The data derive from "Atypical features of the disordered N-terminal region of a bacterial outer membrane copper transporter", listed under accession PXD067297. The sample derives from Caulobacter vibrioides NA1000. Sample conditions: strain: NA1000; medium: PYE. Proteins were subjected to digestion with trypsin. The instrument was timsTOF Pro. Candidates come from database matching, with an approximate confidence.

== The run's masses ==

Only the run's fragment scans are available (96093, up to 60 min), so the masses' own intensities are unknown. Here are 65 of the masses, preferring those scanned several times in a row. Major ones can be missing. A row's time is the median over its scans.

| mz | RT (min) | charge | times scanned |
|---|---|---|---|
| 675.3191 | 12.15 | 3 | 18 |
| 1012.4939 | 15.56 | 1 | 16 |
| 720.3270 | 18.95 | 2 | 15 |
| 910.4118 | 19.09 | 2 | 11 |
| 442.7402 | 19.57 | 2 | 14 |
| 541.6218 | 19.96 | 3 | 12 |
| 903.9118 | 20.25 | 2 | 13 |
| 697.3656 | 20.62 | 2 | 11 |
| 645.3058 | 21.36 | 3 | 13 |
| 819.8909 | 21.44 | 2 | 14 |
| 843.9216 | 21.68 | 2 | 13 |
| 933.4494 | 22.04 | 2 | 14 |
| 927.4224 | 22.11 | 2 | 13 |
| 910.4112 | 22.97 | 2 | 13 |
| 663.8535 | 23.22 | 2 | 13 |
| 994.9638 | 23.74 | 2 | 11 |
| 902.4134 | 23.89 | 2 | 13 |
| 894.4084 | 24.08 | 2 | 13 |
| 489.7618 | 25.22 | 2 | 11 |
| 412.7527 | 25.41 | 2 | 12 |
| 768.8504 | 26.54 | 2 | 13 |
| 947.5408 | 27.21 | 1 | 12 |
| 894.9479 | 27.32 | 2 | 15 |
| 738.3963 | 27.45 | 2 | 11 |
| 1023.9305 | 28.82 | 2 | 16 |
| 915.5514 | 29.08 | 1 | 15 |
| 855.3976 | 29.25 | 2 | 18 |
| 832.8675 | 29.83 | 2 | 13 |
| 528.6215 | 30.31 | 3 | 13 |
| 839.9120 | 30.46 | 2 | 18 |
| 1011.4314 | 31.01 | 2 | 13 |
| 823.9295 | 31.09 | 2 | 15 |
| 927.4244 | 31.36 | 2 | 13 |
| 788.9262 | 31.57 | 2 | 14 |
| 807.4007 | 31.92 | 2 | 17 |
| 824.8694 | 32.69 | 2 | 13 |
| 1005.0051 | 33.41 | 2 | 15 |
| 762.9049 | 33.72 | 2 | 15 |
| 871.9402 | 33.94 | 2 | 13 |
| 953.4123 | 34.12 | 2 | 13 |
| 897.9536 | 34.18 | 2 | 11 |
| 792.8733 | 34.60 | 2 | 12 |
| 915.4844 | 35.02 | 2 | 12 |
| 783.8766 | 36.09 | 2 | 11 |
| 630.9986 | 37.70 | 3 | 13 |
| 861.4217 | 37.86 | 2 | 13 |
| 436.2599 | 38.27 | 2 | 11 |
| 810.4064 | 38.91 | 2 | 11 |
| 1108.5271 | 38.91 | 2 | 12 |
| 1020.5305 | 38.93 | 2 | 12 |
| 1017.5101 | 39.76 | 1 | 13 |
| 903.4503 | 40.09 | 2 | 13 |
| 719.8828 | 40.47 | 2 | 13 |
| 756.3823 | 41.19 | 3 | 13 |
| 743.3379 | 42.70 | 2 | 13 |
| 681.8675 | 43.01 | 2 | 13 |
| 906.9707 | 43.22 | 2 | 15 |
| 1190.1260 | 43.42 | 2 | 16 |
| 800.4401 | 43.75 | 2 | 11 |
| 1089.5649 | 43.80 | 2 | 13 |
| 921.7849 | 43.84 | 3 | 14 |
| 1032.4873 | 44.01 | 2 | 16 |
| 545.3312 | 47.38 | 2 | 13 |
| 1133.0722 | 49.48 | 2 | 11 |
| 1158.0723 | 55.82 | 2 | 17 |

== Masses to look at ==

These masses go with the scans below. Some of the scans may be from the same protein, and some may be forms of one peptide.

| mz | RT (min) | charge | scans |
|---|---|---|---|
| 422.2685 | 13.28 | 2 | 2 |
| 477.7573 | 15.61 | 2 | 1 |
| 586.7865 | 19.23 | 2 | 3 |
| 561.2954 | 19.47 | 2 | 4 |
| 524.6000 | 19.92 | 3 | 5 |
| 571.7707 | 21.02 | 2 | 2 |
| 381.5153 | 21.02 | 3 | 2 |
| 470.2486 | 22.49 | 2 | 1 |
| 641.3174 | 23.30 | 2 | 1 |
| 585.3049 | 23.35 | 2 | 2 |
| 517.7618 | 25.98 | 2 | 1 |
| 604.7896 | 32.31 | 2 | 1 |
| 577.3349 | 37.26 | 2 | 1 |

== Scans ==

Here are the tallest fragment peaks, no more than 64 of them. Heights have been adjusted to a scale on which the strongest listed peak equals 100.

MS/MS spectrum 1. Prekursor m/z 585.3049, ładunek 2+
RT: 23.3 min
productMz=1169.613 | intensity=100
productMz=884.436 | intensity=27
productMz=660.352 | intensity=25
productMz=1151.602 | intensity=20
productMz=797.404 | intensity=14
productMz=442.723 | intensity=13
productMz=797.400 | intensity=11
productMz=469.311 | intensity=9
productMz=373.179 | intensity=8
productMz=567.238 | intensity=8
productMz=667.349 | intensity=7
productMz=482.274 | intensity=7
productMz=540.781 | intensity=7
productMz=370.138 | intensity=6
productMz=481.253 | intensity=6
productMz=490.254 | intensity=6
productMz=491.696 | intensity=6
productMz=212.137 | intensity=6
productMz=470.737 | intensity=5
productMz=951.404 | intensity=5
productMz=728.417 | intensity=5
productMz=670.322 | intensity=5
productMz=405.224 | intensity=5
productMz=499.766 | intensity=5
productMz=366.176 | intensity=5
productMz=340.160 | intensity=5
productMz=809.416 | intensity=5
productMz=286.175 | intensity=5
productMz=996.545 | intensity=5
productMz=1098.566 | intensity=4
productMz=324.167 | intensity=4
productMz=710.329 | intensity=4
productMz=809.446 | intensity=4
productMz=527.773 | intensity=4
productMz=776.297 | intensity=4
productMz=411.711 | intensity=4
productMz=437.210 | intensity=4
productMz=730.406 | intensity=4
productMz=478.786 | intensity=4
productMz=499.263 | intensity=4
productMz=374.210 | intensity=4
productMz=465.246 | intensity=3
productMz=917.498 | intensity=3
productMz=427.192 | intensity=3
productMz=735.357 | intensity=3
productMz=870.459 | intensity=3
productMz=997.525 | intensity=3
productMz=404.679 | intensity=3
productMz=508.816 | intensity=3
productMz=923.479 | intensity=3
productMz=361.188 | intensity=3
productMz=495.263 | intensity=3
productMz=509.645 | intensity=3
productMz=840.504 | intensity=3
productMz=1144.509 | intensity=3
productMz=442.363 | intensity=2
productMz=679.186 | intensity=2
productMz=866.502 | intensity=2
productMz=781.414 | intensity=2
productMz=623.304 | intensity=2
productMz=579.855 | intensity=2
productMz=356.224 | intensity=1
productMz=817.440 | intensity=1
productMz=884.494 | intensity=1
Potential peptides:
1) ATLSHGEIWR - very strong, 99%
From: LexA-related transcriptional repressor (CCNA_00080, A0A0H3C567)
Identified fragments: 660.352 y_5; 797.404 y_6; 884.436 y_7; 442.723 y_7++; 997.525 y_8; 499.263 y_8++; 1098.566 y_9; 286.175 b_3; 809.416 b_8; 490.254 y_8-H2O++; 540.781 y_9-H2O++; 781.414 a_8

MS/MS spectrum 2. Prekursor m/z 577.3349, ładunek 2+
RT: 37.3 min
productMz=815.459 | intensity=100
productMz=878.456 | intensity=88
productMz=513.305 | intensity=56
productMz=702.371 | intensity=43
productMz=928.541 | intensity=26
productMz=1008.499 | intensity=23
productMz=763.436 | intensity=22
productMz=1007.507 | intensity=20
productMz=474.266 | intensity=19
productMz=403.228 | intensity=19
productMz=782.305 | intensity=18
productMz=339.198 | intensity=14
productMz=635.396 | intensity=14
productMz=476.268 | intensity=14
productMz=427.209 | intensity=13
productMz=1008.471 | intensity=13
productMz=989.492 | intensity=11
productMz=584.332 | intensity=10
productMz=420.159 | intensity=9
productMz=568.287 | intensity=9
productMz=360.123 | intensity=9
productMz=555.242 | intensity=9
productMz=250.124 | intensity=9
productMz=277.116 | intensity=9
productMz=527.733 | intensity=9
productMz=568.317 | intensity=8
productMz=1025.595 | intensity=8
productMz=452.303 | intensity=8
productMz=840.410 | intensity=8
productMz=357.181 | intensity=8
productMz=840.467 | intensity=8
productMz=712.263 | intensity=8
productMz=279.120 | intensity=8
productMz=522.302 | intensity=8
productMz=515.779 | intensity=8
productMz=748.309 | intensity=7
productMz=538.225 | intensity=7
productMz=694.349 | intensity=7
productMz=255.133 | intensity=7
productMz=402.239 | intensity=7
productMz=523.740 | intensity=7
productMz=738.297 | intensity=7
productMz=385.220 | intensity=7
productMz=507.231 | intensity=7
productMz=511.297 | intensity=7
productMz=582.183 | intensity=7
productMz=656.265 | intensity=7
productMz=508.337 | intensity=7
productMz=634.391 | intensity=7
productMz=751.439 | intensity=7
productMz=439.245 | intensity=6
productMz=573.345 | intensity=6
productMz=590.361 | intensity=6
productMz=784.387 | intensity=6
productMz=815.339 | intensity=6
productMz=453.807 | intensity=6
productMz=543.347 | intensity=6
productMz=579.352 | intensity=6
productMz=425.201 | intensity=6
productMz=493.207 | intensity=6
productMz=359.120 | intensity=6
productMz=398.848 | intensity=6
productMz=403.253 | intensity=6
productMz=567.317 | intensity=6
Potential peptides:
1) GAPLIDLAQAGK - very strong, 99%
From: LexA-related transcriptional repressor (CCNA_00080, A0A0H3C567)
Identified fragments: 403.228 y_4; 474.266 y_5; 702.371 y_7; 815.459 y_8; 928.541 y_9; 1025.595 y_10; 513.305 y_10++; 339.198 b_4; 567.317 b_6; 751.439 b_8; 385.220 y_4-H2O; 568.317 precursor-H2O++

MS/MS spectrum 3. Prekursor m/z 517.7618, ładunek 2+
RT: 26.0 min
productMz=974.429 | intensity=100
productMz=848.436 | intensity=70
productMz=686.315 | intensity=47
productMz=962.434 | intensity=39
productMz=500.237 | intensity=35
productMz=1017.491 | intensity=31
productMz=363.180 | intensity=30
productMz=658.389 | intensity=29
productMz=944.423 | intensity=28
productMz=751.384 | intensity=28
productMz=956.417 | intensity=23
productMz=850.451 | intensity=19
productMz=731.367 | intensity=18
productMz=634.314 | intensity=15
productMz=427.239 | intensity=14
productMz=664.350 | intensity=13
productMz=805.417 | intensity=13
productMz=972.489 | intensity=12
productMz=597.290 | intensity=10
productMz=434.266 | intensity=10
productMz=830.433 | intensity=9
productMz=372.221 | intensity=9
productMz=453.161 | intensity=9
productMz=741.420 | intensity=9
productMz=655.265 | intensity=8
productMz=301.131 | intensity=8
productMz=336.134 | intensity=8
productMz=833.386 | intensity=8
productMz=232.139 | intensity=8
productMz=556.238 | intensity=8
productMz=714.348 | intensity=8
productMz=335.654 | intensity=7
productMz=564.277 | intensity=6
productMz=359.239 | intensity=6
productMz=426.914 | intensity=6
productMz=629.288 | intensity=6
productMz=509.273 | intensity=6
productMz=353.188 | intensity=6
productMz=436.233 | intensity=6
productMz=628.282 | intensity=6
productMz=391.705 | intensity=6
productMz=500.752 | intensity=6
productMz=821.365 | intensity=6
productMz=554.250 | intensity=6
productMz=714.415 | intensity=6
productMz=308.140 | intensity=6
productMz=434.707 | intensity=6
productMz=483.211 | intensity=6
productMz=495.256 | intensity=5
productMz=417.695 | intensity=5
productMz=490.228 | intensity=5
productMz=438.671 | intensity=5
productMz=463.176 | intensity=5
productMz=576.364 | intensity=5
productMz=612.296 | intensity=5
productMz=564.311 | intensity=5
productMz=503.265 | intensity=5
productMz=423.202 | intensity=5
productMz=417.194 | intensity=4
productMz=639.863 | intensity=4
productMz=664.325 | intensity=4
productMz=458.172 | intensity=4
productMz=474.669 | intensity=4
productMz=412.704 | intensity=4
Potential peptides:
1) WPSTESLSK - very strong, 99%
From: LexA-related transcriptional repressor (CCNA_00080, A0A0H3C567)
Identified fragments: 434.266 y_4; 664.350 y_6; 751.384 y_7; 848.436 y_8; 830.433 y_8-H2O

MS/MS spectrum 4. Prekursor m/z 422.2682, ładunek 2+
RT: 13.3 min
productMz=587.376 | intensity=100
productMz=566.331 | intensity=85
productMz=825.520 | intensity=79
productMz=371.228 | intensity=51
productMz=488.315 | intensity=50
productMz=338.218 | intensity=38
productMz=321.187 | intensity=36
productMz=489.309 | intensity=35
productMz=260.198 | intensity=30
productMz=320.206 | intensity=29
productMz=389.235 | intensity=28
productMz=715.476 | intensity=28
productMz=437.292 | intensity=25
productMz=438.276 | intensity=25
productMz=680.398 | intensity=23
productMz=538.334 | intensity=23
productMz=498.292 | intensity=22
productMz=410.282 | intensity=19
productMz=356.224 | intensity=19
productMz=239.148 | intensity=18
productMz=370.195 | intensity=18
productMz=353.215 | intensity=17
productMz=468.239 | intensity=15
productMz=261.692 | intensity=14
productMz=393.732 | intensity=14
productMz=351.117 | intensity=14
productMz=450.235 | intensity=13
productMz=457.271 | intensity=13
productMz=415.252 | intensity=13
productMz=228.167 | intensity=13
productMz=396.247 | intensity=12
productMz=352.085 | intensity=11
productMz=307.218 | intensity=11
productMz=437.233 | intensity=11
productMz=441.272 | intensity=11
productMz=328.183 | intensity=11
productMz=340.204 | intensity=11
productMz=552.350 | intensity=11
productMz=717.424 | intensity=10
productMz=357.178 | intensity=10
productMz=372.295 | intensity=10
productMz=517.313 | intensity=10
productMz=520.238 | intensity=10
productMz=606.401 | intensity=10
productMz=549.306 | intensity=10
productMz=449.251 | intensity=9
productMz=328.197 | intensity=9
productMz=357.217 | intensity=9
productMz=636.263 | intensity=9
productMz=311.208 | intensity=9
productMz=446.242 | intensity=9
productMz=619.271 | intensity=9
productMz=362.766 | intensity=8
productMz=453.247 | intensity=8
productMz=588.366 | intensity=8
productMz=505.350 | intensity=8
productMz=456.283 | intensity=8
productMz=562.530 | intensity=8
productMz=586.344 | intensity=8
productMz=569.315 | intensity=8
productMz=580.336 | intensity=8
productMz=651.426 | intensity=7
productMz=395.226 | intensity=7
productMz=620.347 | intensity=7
Potential peptides:
1) QKVVELK - very strong, 98%
From: Translation initiation factor IF-3 (infC, B8H312)
Identified fragments: 260.198 y_2; 389.235 y_3; 488.315 y_4; 587.376 y_5; 715.476 y_6; 356.224 b_3; 371.228 y_3-H2O; 239.148 b_2-H2O; 338.218 b_3-H2O; 437.292 b_4-H2O; 438.276 b_4-NH3; 566.331 b_5-H2O; 680.398 b_6-NH3; 340.204 b_6-H2O++; 441.272 int VVEL; 456.283 int KVVE

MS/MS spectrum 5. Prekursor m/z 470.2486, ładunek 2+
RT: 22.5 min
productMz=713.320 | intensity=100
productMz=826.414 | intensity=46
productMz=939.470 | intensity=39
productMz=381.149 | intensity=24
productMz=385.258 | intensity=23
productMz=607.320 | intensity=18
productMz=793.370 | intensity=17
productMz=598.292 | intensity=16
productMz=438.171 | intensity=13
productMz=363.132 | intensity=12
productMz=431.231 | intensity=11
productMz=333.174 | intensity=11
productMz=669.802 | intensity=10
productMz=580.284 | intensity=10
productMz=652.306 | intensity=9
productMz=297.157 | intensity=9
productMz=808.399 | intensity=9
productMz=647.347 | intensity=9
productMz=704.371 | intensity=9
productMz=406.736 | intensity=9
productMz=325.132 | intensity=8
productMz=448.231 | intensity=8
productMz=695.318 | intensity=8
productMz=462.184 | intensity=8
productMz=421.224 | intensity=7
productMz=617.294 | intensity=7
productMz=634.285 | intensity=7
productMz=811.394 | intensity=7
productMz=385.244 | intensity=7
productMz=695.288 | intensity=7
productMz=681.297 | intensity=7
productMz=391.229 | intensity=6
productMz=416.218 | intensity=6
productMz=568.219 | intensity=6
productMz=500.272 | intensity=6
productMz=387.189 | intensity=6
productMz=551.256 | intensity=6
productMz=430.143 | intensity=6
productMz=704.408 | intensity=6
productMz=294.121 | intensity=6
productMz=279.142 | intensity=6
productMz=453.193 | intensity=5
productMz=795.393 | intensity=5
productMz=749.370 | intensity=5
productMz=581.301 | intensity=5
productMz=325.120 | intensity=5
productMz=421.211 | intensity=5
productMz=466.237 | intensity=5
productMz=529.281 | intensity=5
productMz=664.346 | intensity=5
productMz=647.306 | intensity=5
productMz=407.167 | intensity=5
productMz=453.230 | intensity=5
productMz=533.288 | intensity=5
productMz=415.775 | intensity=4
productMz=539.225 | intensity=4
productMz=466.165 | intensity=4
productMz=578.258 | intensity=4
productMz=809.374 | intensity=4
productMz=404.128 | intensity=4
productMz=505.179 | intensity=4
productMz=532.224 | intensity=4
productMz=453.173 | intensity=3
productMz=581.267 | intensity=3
Potential peptides:
1) LIDQHGEK - very strong, 99%
From: Translation initiation factor IF-3 (infC, B8H312)
Identified fragments: 333.174 y_3; 598.292 y_5; 713.320 y_6; 826.414 y_7; 607.320 b_5; 664.346 b_6; 793.370 b_7; 580.284 y_5-H2O; 581.267 y_5-NH3; 695.318 y_6-H2O; 808.399 y_7-H2O; 809.374 y_7-NH3; 453.230 b_4-NH3; 647.306 b_6-NH3; 381.149 int DQH; 438.171 int DQHG

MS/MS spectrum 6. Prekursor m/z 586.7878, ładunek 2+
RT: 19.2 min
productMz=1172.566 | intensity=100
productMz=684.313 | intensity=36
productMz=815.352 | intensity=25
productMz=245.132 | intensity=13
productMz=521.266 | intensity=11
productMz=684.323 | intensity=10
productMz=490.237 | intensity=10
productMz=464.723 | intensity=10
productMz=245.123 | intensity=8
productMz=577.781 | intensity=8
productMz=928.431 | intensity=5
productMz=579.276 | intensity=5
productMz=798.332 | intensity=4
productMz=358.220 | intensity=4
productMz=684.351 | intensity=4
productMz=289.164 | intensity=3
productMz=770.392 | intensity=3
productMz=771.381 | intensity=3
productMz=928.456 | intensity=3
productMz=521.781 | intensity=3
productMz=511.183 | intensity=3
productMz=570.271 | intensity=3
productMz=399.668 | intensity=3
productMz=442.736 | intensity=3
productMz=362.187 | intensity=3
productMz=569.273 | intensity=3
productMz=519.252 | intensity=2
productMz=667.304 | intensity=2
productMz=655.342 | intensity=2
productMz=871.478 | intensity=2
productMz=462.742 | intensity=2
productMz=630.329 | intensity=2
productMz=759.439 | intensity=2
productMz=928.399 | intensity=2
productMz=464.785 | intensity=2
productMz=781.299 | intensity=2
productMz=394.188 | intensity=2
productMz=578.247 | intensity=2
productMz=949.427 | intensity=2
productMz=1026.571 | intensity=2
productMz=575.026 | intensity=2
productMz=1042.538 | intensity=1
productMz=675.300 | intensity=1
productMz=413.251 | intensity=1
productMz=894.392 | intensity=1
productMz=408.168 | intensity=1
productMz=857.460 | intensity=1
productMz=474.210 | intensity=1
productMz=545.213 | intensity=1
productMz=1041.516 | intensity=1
Potential peptides: unassigned

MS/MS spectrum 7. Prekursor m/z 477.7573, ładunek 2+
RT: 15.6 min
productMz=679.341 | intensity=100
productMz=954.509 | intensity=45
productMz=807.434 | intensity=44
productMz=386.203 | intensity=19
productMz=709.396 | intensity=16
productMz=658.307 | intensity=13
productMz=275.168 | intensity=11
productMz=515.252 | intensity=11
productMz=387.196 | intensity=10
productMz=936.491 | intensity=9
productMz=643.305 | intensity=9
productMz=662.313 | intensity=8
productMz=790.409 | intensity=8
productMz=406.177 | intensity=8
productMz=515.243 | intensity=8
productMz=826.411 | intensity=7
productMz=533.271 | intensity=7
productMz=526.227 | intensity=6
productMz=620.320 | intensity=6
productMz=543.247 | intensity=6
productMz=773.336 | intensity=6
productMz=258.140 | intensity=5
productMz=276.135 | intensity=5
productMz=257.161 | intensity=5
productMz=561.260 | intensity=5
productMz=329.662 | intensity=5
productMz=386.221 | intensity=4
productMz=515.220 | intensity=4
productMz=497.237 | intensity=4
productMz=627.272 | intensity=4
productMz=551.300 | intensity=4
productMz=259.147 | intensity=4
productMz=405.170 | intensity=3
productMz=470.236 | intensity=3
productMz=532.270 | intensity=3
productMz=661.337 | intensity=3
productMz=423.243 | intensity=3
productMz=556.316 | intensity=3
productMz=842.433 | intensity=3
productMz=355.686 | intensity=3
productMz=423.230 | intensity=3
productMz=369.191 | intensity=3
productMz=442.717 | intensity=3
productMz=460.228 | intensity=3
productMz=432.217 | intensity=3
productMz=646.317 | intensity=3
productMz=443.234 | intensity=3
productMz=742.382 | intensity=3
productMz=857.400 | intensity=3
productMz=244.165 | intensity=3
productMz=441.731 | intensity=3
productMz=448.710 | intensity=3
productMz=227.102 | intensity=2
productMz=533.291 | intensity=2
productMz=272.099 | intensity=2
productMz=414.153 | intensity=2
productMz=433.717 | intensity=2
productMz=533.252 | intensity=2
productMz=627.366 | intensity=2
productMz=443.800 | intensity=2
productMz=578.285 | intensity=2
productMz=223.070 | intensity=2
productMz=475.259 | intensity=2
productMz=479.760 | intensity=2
Potential peptides:
1) FKFQEQK - very strong, 99%
From: Translation initiation factor IF-3 (infC, B8H312)
Identified fragments: 275.168 y_2; 532.270 y_4; 679.341 y_5; 807.434 y_6; 423.243 b_3; 551.300 b_4; 257.161 y_2-H2O; 258.140 y_2-NH3; 386.203 y_3-H2O; 515.243 y_4-NH3; 661.337 y_5-H2O; 662.313 y_5-NH3; 790.409 y_6-NH3; 259.147 b_2-NH3; 533.291 b_4-H2O; 954.509 precursor; 276.135 int FQ; 533.271 int KFQE

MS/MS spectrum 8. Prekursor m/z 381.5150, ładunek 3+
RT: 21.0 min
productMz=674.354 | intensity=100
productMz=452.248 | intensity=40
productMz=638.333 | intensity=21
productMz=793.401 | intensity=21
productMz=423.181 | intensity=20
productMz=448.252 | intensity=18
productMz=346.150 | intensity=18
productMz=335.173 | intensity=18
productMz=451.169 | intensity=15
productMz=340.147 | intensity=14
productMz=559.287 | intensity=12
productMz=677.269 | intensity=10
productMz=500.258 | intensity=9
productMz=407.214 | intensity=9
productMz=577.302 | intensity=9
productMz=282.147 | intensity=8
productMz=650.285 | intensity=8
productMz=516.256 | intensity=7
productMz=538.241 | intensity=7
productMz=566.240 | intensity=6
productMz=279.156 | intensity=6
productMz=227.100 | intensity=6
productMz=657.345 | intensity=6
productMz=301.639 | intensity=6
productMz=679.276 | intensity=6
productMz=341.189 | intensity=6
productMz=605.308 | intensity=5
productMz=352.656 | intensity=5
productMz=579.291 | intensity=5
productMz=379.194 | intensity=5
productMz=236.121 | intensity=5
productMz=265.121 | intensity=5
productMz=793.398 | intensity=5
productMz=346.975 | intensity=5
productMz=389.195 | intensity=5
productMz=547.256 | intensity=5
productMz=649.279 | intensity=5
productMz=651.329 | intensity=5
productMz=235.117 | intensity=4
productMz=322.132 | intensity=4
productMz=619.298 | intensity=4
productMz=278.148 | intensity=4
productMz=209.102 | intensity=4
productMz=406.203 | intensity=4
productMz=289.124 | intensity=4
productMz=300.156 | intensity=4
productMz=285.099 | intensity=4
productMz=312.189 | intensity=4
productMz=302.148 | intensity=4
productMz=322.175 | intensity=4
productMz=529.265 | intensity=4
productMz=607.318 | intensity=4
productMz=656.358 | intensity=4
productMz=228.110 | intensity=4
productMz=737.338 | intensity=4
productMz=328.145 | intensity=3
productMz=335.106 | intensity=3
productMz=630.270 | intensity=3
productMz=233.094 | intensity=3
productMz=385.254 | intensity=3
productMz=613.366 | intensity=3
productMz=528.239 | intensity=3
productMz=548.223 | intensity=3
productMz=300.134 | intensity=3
Potential peptides:
1) EMAHPELGMK - very strong, 99%
From: Translation initiation factor IF-3 (infC, B8H312)
Identified fragments: 278.148 y_2; 335.173 y_3; 448.252 y_4; 577.302 y_5; 674.354 y_6; 406.203 y_7++; 566.240 b_5; 559.287 y_5-H2O; 793.401 y_7-H2O; 451.169 b_4-H2O; 548.223 b_5-H2O; 677.269 b_6-H2O; 233.094 a_2; 538.241 a_5; 300.156 int ELG

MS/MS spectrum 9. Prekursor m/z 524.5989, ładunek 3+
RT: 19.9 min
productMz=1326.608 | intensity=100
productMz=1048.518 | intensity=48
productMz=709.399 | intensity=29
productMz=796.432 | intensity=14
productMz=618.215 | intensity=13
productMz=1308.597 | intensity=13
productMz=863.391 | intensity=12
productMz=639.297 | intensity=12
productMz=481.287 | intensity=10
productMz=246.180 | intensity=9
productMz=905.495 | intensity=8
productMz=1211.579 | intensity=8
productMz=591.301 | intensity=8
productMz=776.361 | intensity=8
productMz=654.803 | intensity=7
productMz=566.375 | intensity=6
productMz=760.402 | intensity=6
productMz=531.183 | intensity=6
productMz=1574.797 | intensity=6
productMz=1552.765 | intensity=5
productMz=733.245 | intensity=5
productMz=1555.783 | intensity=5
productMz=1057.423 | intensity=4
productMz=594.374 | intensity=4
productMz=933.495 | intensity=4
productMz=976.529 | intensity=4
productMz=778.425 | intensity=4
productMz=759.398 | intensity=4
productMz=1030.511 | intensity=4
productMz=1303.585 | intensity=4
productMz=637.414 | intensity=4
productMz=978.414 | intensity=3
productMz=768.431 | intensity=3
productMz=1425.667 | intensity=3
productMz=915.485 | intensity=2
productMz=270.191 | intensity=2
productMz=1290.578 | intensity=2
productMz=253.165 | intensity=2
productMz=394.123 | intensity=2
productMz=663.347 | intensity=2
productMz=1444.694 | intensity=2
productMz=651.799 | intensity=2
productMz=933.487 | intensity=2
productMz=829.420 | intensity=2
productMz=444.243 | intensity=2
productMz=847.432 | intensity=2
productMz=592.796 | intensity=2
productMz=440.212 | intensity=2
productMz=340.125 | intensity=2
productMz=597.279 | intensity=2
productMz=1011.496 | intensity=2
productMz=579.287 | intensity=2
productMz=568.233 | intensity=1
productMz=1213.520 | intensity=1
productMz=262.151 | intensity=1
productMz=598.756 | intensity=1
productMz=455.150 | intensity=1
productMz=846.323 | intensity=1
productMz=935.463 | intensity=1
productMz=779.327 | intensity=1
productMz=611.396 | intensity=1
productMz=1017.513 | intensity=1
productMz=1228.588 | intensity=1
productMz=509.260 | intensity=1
Potential peptides:
1) LRPNIDSHDYDVK - very strong, 99%
From: Translation initiation factor IF-3 (infC, B8H312)
Identified fragments: 246.180 y_2; 639.297 y_5; 776.361 y_6; 863.391 y_7; 978.414 y_8; 651.799 y_11++; 270.191 b_2; 481.287 b_4; 594.374 b_5; 709.399 b_6; 796.432 b_7; 933.487 b_8; 1048.518 b_9; 1211.579 b_10; 1326.608 b_11; 1425.667 b_12; 253.165 b_2-NH3; 778.425 b_7-H2O; 915.485 b_8-H2O; 1030.511 b_9-H2O; 597.279 b_10-H2O++; 1308.597 b_11-H2O; 654.803 b_11-H2O++; 566.375 a_5; 768.431 a_7; 905.495 a_8; 340.125 int DSH; 394.123 int DYD; 440.212 int PNID; 455.150 int DSHD; 531.183 int HDYD

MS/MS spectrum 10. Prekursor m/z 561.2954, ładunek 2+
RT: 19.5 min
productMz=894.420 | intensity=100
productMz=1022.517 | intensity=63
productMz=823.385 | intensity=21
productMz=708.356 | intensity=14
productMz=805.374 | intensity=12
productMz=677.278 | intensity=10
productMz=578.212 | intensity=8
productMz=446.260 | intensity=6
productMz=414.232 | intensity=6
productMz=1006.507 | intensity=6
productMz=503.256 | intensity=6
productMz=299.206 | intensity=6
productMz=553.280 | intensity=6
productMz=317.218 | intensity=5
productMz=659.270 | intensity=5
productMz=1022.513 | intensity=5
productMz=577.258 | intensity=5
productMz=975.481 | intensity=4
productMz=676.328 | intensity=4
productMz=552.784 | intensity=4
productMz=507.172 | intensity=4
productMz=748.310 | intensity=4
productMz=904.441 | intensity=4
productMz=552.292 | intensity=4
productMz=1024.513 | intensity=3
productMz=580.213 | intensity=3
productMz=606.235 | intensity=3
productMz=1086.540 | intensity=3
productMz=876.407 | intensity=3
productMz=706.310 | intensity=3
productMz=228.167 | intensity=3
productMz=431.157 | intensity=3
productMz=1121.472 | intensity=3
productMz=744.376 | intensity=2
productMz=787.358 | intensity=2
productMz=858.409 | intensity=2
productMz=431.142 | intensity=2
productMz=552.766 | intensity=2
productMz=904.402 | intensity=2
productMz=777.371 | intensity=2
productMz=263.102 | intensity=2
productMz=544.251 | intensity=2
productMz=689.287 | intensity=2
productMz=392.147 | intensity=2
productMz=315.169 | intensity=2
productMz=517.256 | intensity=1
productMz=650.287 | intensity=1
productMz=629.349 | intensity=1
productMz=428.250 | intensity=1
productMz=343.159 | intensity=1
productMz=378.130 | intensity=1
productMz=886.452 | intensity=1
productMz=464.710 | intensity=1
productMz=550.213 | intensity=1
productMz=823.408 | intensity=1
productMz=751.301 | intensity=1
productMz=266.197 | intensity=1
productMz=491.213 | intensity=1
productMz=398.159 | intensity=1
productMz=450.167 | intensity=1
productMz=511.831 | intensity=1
Potential peptides:
1) VKADFDEVAK - very strong, 99%
From: Translation initiation factor IF-3 (infC, B8H312)
Identified fragments: 317.218 y_3; 446.260 y_4; 708.356 y_6; 823.385 y_7; 894.420 y_8; 1022.517 y_9; 228.167 b_2; 299.206 b_3; 414.232 b_4; 676.328 b_6; 805.374 b_7; 904.441 b_8; 975.481 b_9; 428.250 y_4-H2O; 876.407 y_8-H2O; 503.256 y_9-NH3++; 787.358 b_7-H2O; 552.292 precursor-H2O++; 552.784 precursor-NH3++; 263.102 int DF; 315.169 int KAD; 378.130 int DFD; 392.147 int FDE; 491.213 int FDEV; 507.172 int DFDE

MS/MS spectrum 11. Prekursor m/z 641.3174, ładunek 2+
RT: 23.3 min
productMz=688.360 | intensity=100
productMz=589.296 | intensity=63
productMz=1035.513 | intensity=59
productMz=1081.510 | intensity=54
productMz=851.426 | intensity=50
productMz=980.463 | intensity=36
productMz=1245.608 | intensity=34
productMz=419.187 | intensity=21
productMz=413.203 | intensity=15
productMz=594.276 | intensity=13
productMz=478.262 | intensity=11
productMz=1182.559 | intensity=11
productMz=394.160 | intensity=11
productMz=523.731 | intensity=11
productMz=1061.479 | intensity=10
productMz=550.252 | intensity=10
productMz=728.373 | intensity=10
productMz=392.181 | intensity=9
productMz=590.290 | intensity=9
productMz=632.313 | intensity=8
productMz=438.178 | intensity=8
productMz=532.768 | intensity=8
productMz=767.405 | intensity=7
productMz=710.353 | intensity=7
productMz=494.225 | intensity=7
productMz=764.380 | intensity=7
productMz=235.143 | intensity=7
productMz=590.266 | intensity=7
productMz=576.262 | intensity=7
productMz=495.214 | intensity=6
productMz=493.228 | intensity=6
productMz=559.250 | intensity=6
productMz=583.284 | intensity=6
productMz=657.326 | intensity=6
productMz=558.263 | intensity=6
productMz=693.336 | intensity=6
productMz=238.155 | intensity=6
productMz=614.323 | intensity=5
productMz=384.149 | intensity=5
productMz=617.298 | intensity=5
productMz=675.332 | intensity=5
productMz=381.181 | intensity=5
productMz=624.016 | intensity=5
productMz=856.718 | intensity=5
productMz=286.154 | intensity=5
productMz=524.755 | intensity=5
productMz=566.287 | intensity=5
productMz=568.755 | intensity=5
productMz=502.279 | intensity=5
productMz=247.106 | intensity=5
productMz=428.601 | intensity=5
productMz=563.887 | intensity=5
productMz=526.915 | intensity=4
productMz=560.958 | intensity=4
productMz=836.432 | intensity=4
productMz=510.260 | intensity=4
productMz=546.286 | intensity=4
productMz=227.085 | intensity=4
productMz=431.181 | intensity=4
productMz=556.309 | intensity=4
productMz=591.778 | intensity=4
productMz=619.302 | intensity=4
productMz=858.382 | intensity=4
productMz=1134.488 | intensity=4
Potential peptides:
1) VTTEYVAVEDR - very strong, 99%
From: Uncharacterized protein (CCNA_03147, A0A0H3CE24)
Identified fragments: 419.187 y_3; 589.296 y_5; 688.360 y_6; 851.426 y_7; 980.463 y_8; 1081.510 y_9; 1182.559 y_10; 591.778 y_10++; 594.276 b_5; 693.336 b_6; 764.380 b_7; 413.203 b_4-H2O; 576.262 b_5-H2O; 675.332 b_6-H2O; 632.313 precursor-H2O++; 392.181 int EYV; 394.160 int TEY; 493.228 int TEYV

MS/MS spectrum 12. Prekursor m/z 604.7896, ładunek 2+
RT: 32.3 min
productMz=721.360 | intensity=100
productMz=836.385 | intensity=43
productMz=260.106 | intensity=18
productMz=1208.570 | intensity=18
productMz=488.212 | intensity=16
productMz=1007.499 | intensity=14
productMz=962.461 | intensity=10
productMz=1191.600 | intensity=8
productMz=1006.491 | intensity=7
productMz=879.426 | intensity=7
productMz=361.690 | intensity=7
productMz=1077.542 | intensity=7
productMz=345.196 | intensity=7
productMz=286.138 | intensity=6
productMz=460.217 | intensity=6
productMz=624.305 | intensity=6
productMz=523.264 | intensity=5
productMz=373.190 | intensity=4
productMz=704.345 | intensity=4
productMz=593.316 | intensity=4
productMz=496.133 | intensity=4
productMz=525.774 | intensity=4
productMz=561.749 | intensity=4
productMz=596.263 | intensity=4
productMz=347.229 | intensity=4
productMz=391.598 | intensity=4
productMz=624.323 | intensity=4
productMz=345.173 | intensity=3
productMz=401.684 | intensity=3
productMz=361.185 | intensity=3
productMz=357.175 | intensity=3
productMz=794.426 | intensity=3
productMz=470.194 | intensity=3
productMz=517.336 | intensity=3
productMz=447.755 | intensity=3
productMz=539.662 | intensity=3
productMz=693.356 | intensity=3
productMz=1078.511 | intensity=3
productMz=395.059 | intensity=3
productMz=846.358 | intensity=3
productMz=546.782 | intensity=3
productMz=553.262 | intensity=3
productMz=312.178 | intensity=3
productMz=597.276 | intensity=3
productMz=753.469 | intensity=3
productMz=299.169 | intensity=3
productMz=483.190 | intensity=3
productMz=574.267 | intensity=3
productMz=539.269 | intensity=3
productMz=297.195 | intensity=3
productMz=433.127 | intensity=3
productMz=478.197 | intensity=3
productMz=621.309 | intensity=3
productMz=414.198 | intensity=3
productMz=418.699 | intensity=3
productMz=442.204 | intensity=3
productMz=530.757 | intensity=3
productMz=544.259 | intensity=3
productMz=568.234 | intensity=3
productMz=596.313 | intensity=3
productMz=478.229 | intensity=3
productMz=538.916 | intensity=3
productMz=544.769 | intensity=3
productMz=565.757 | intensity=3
Potential peptides:
1) MAGLDPTSFNR - very strong, 99%
From: LexA-related transcriptional repressor (CCNA_00080, A0A0H3C567)
Identified fragments: 523.264 y_4; 624.305 y_5; 721.360 y_6; 361.185 y_6++; 836.385 y_7; 418.699 y_7++; 1006.491 y_9; 1077.542 y_10; 539.269 y_10++; 260.106 b_3; 373.190 b_4; 488.212 b_5; 704.345 y_6-NH3; 530.757 y_10-NH3++; 345.196 a_4; 1208.570 precursor; 286.138 int GLD; 357.175 int AGLD

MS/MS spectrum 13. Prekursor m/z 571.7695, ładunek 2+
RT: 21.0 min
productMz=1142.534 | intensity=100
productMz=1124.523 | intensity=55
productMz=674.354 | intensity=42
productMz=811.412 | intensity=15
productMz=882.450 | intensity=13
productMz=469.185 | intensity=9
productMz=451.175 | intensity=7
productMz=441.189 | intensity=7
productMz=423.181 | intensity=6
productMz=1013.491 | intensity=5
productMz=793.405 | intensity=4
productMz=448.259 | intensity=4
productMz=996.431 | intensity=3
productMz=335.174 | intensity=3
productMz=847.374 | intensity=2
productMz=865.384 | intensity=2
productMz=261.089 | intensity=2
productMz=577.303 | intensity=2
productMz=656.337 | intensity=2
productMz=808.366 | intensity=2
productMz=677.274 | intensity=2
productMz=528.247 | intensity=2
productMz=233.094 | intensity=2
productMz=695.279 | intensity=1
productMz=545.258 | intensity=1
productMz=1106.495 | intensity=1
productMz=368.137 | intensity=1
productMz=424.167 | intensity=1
Same neutral mass as scan 8, in a different charge state and at about the same time. The peaks in common include that scan's y_3, y_4, y_5 and y_6.
Potential peptides:
1) EMAHPELGMK - very strong, 99%
From: Translation initiation factor IF-3 (infC, B8H312)
Identified fragments: 335.174 y_3; 448.259 y_4; 577.303 y_5; 674.354 y_6; 811.412 y_7; 882.450 y_8; 1013.491 y_9; 261.089 b_2; 469.185 b_4; 695.279 b_6; 808.366 b_7; 865.384 b_8; 996.431 b_9; 656.337 y_6-H2O; 793.405 y_7-H2O; 451.175 b_4-H2O; 677.274 b_6-H2O; 847.374 b_8-H2O; 233.094 a_2; 441.189 a_4; 1142.534 precursor; 528.247 int PELGM

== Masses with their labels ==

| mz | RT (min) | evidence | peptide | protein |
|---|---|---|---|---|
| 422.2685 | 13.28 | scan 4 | QKVVELK | infC |
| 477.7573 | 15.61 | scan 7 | FKFQEQK | infC |
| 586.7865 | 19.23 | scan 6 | unlabelled | - |
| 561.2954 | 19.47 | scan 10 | VKADFDEVAK | infC |
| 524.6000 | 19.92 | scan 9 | LRPNIDSHDYDVK | infC |
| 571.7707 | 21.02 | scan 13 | EMAHPELGMK | infC |
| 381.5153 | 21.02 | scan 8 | EMAHPELGMK | infC |
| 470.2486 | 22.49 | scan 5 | LIDQHGEK | infC |
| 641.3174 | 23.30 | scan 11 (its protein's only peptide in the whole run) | VTTEYVAVEDR | Uncharacterized protein (A0A0H3CE24) (rests on one peptide) |
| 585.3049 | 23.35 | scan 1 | ATLSHGEIWR | LexA-related transcriptional repressor (A0A0H3C567) |
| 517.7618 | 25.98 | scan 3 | WPSTESLSK | LexA-related transcriptional repressor (A0A0H3C567) |
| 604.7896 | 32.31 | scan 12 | MAGLDPTSFNR | LexA-related transcriptional repressor (A0A0H3C567) |
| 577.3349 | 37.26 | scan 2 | GAPLIDLAQAGK | LexA-related transcriptional repressor (A0A0H3C567) |

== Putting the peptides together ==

- Scans 1, 2, 3 and 12: 4 peptides of LexA-related transcriptional repressor (CCNA_00080, A0A0H3C567). These scans cover residues 2-11, 30-40, 53-61 and 89-100 of its 213 residues.
- Scans 4, 5, 7, 8, 9, 10 and 13: 6 peptides of Translation initiation factor IF-3 (infC, B8H312). These scans cover residues 23-30, 70-76, 85-91, 95-107, 131-140 and 145-154 of its 173 residues.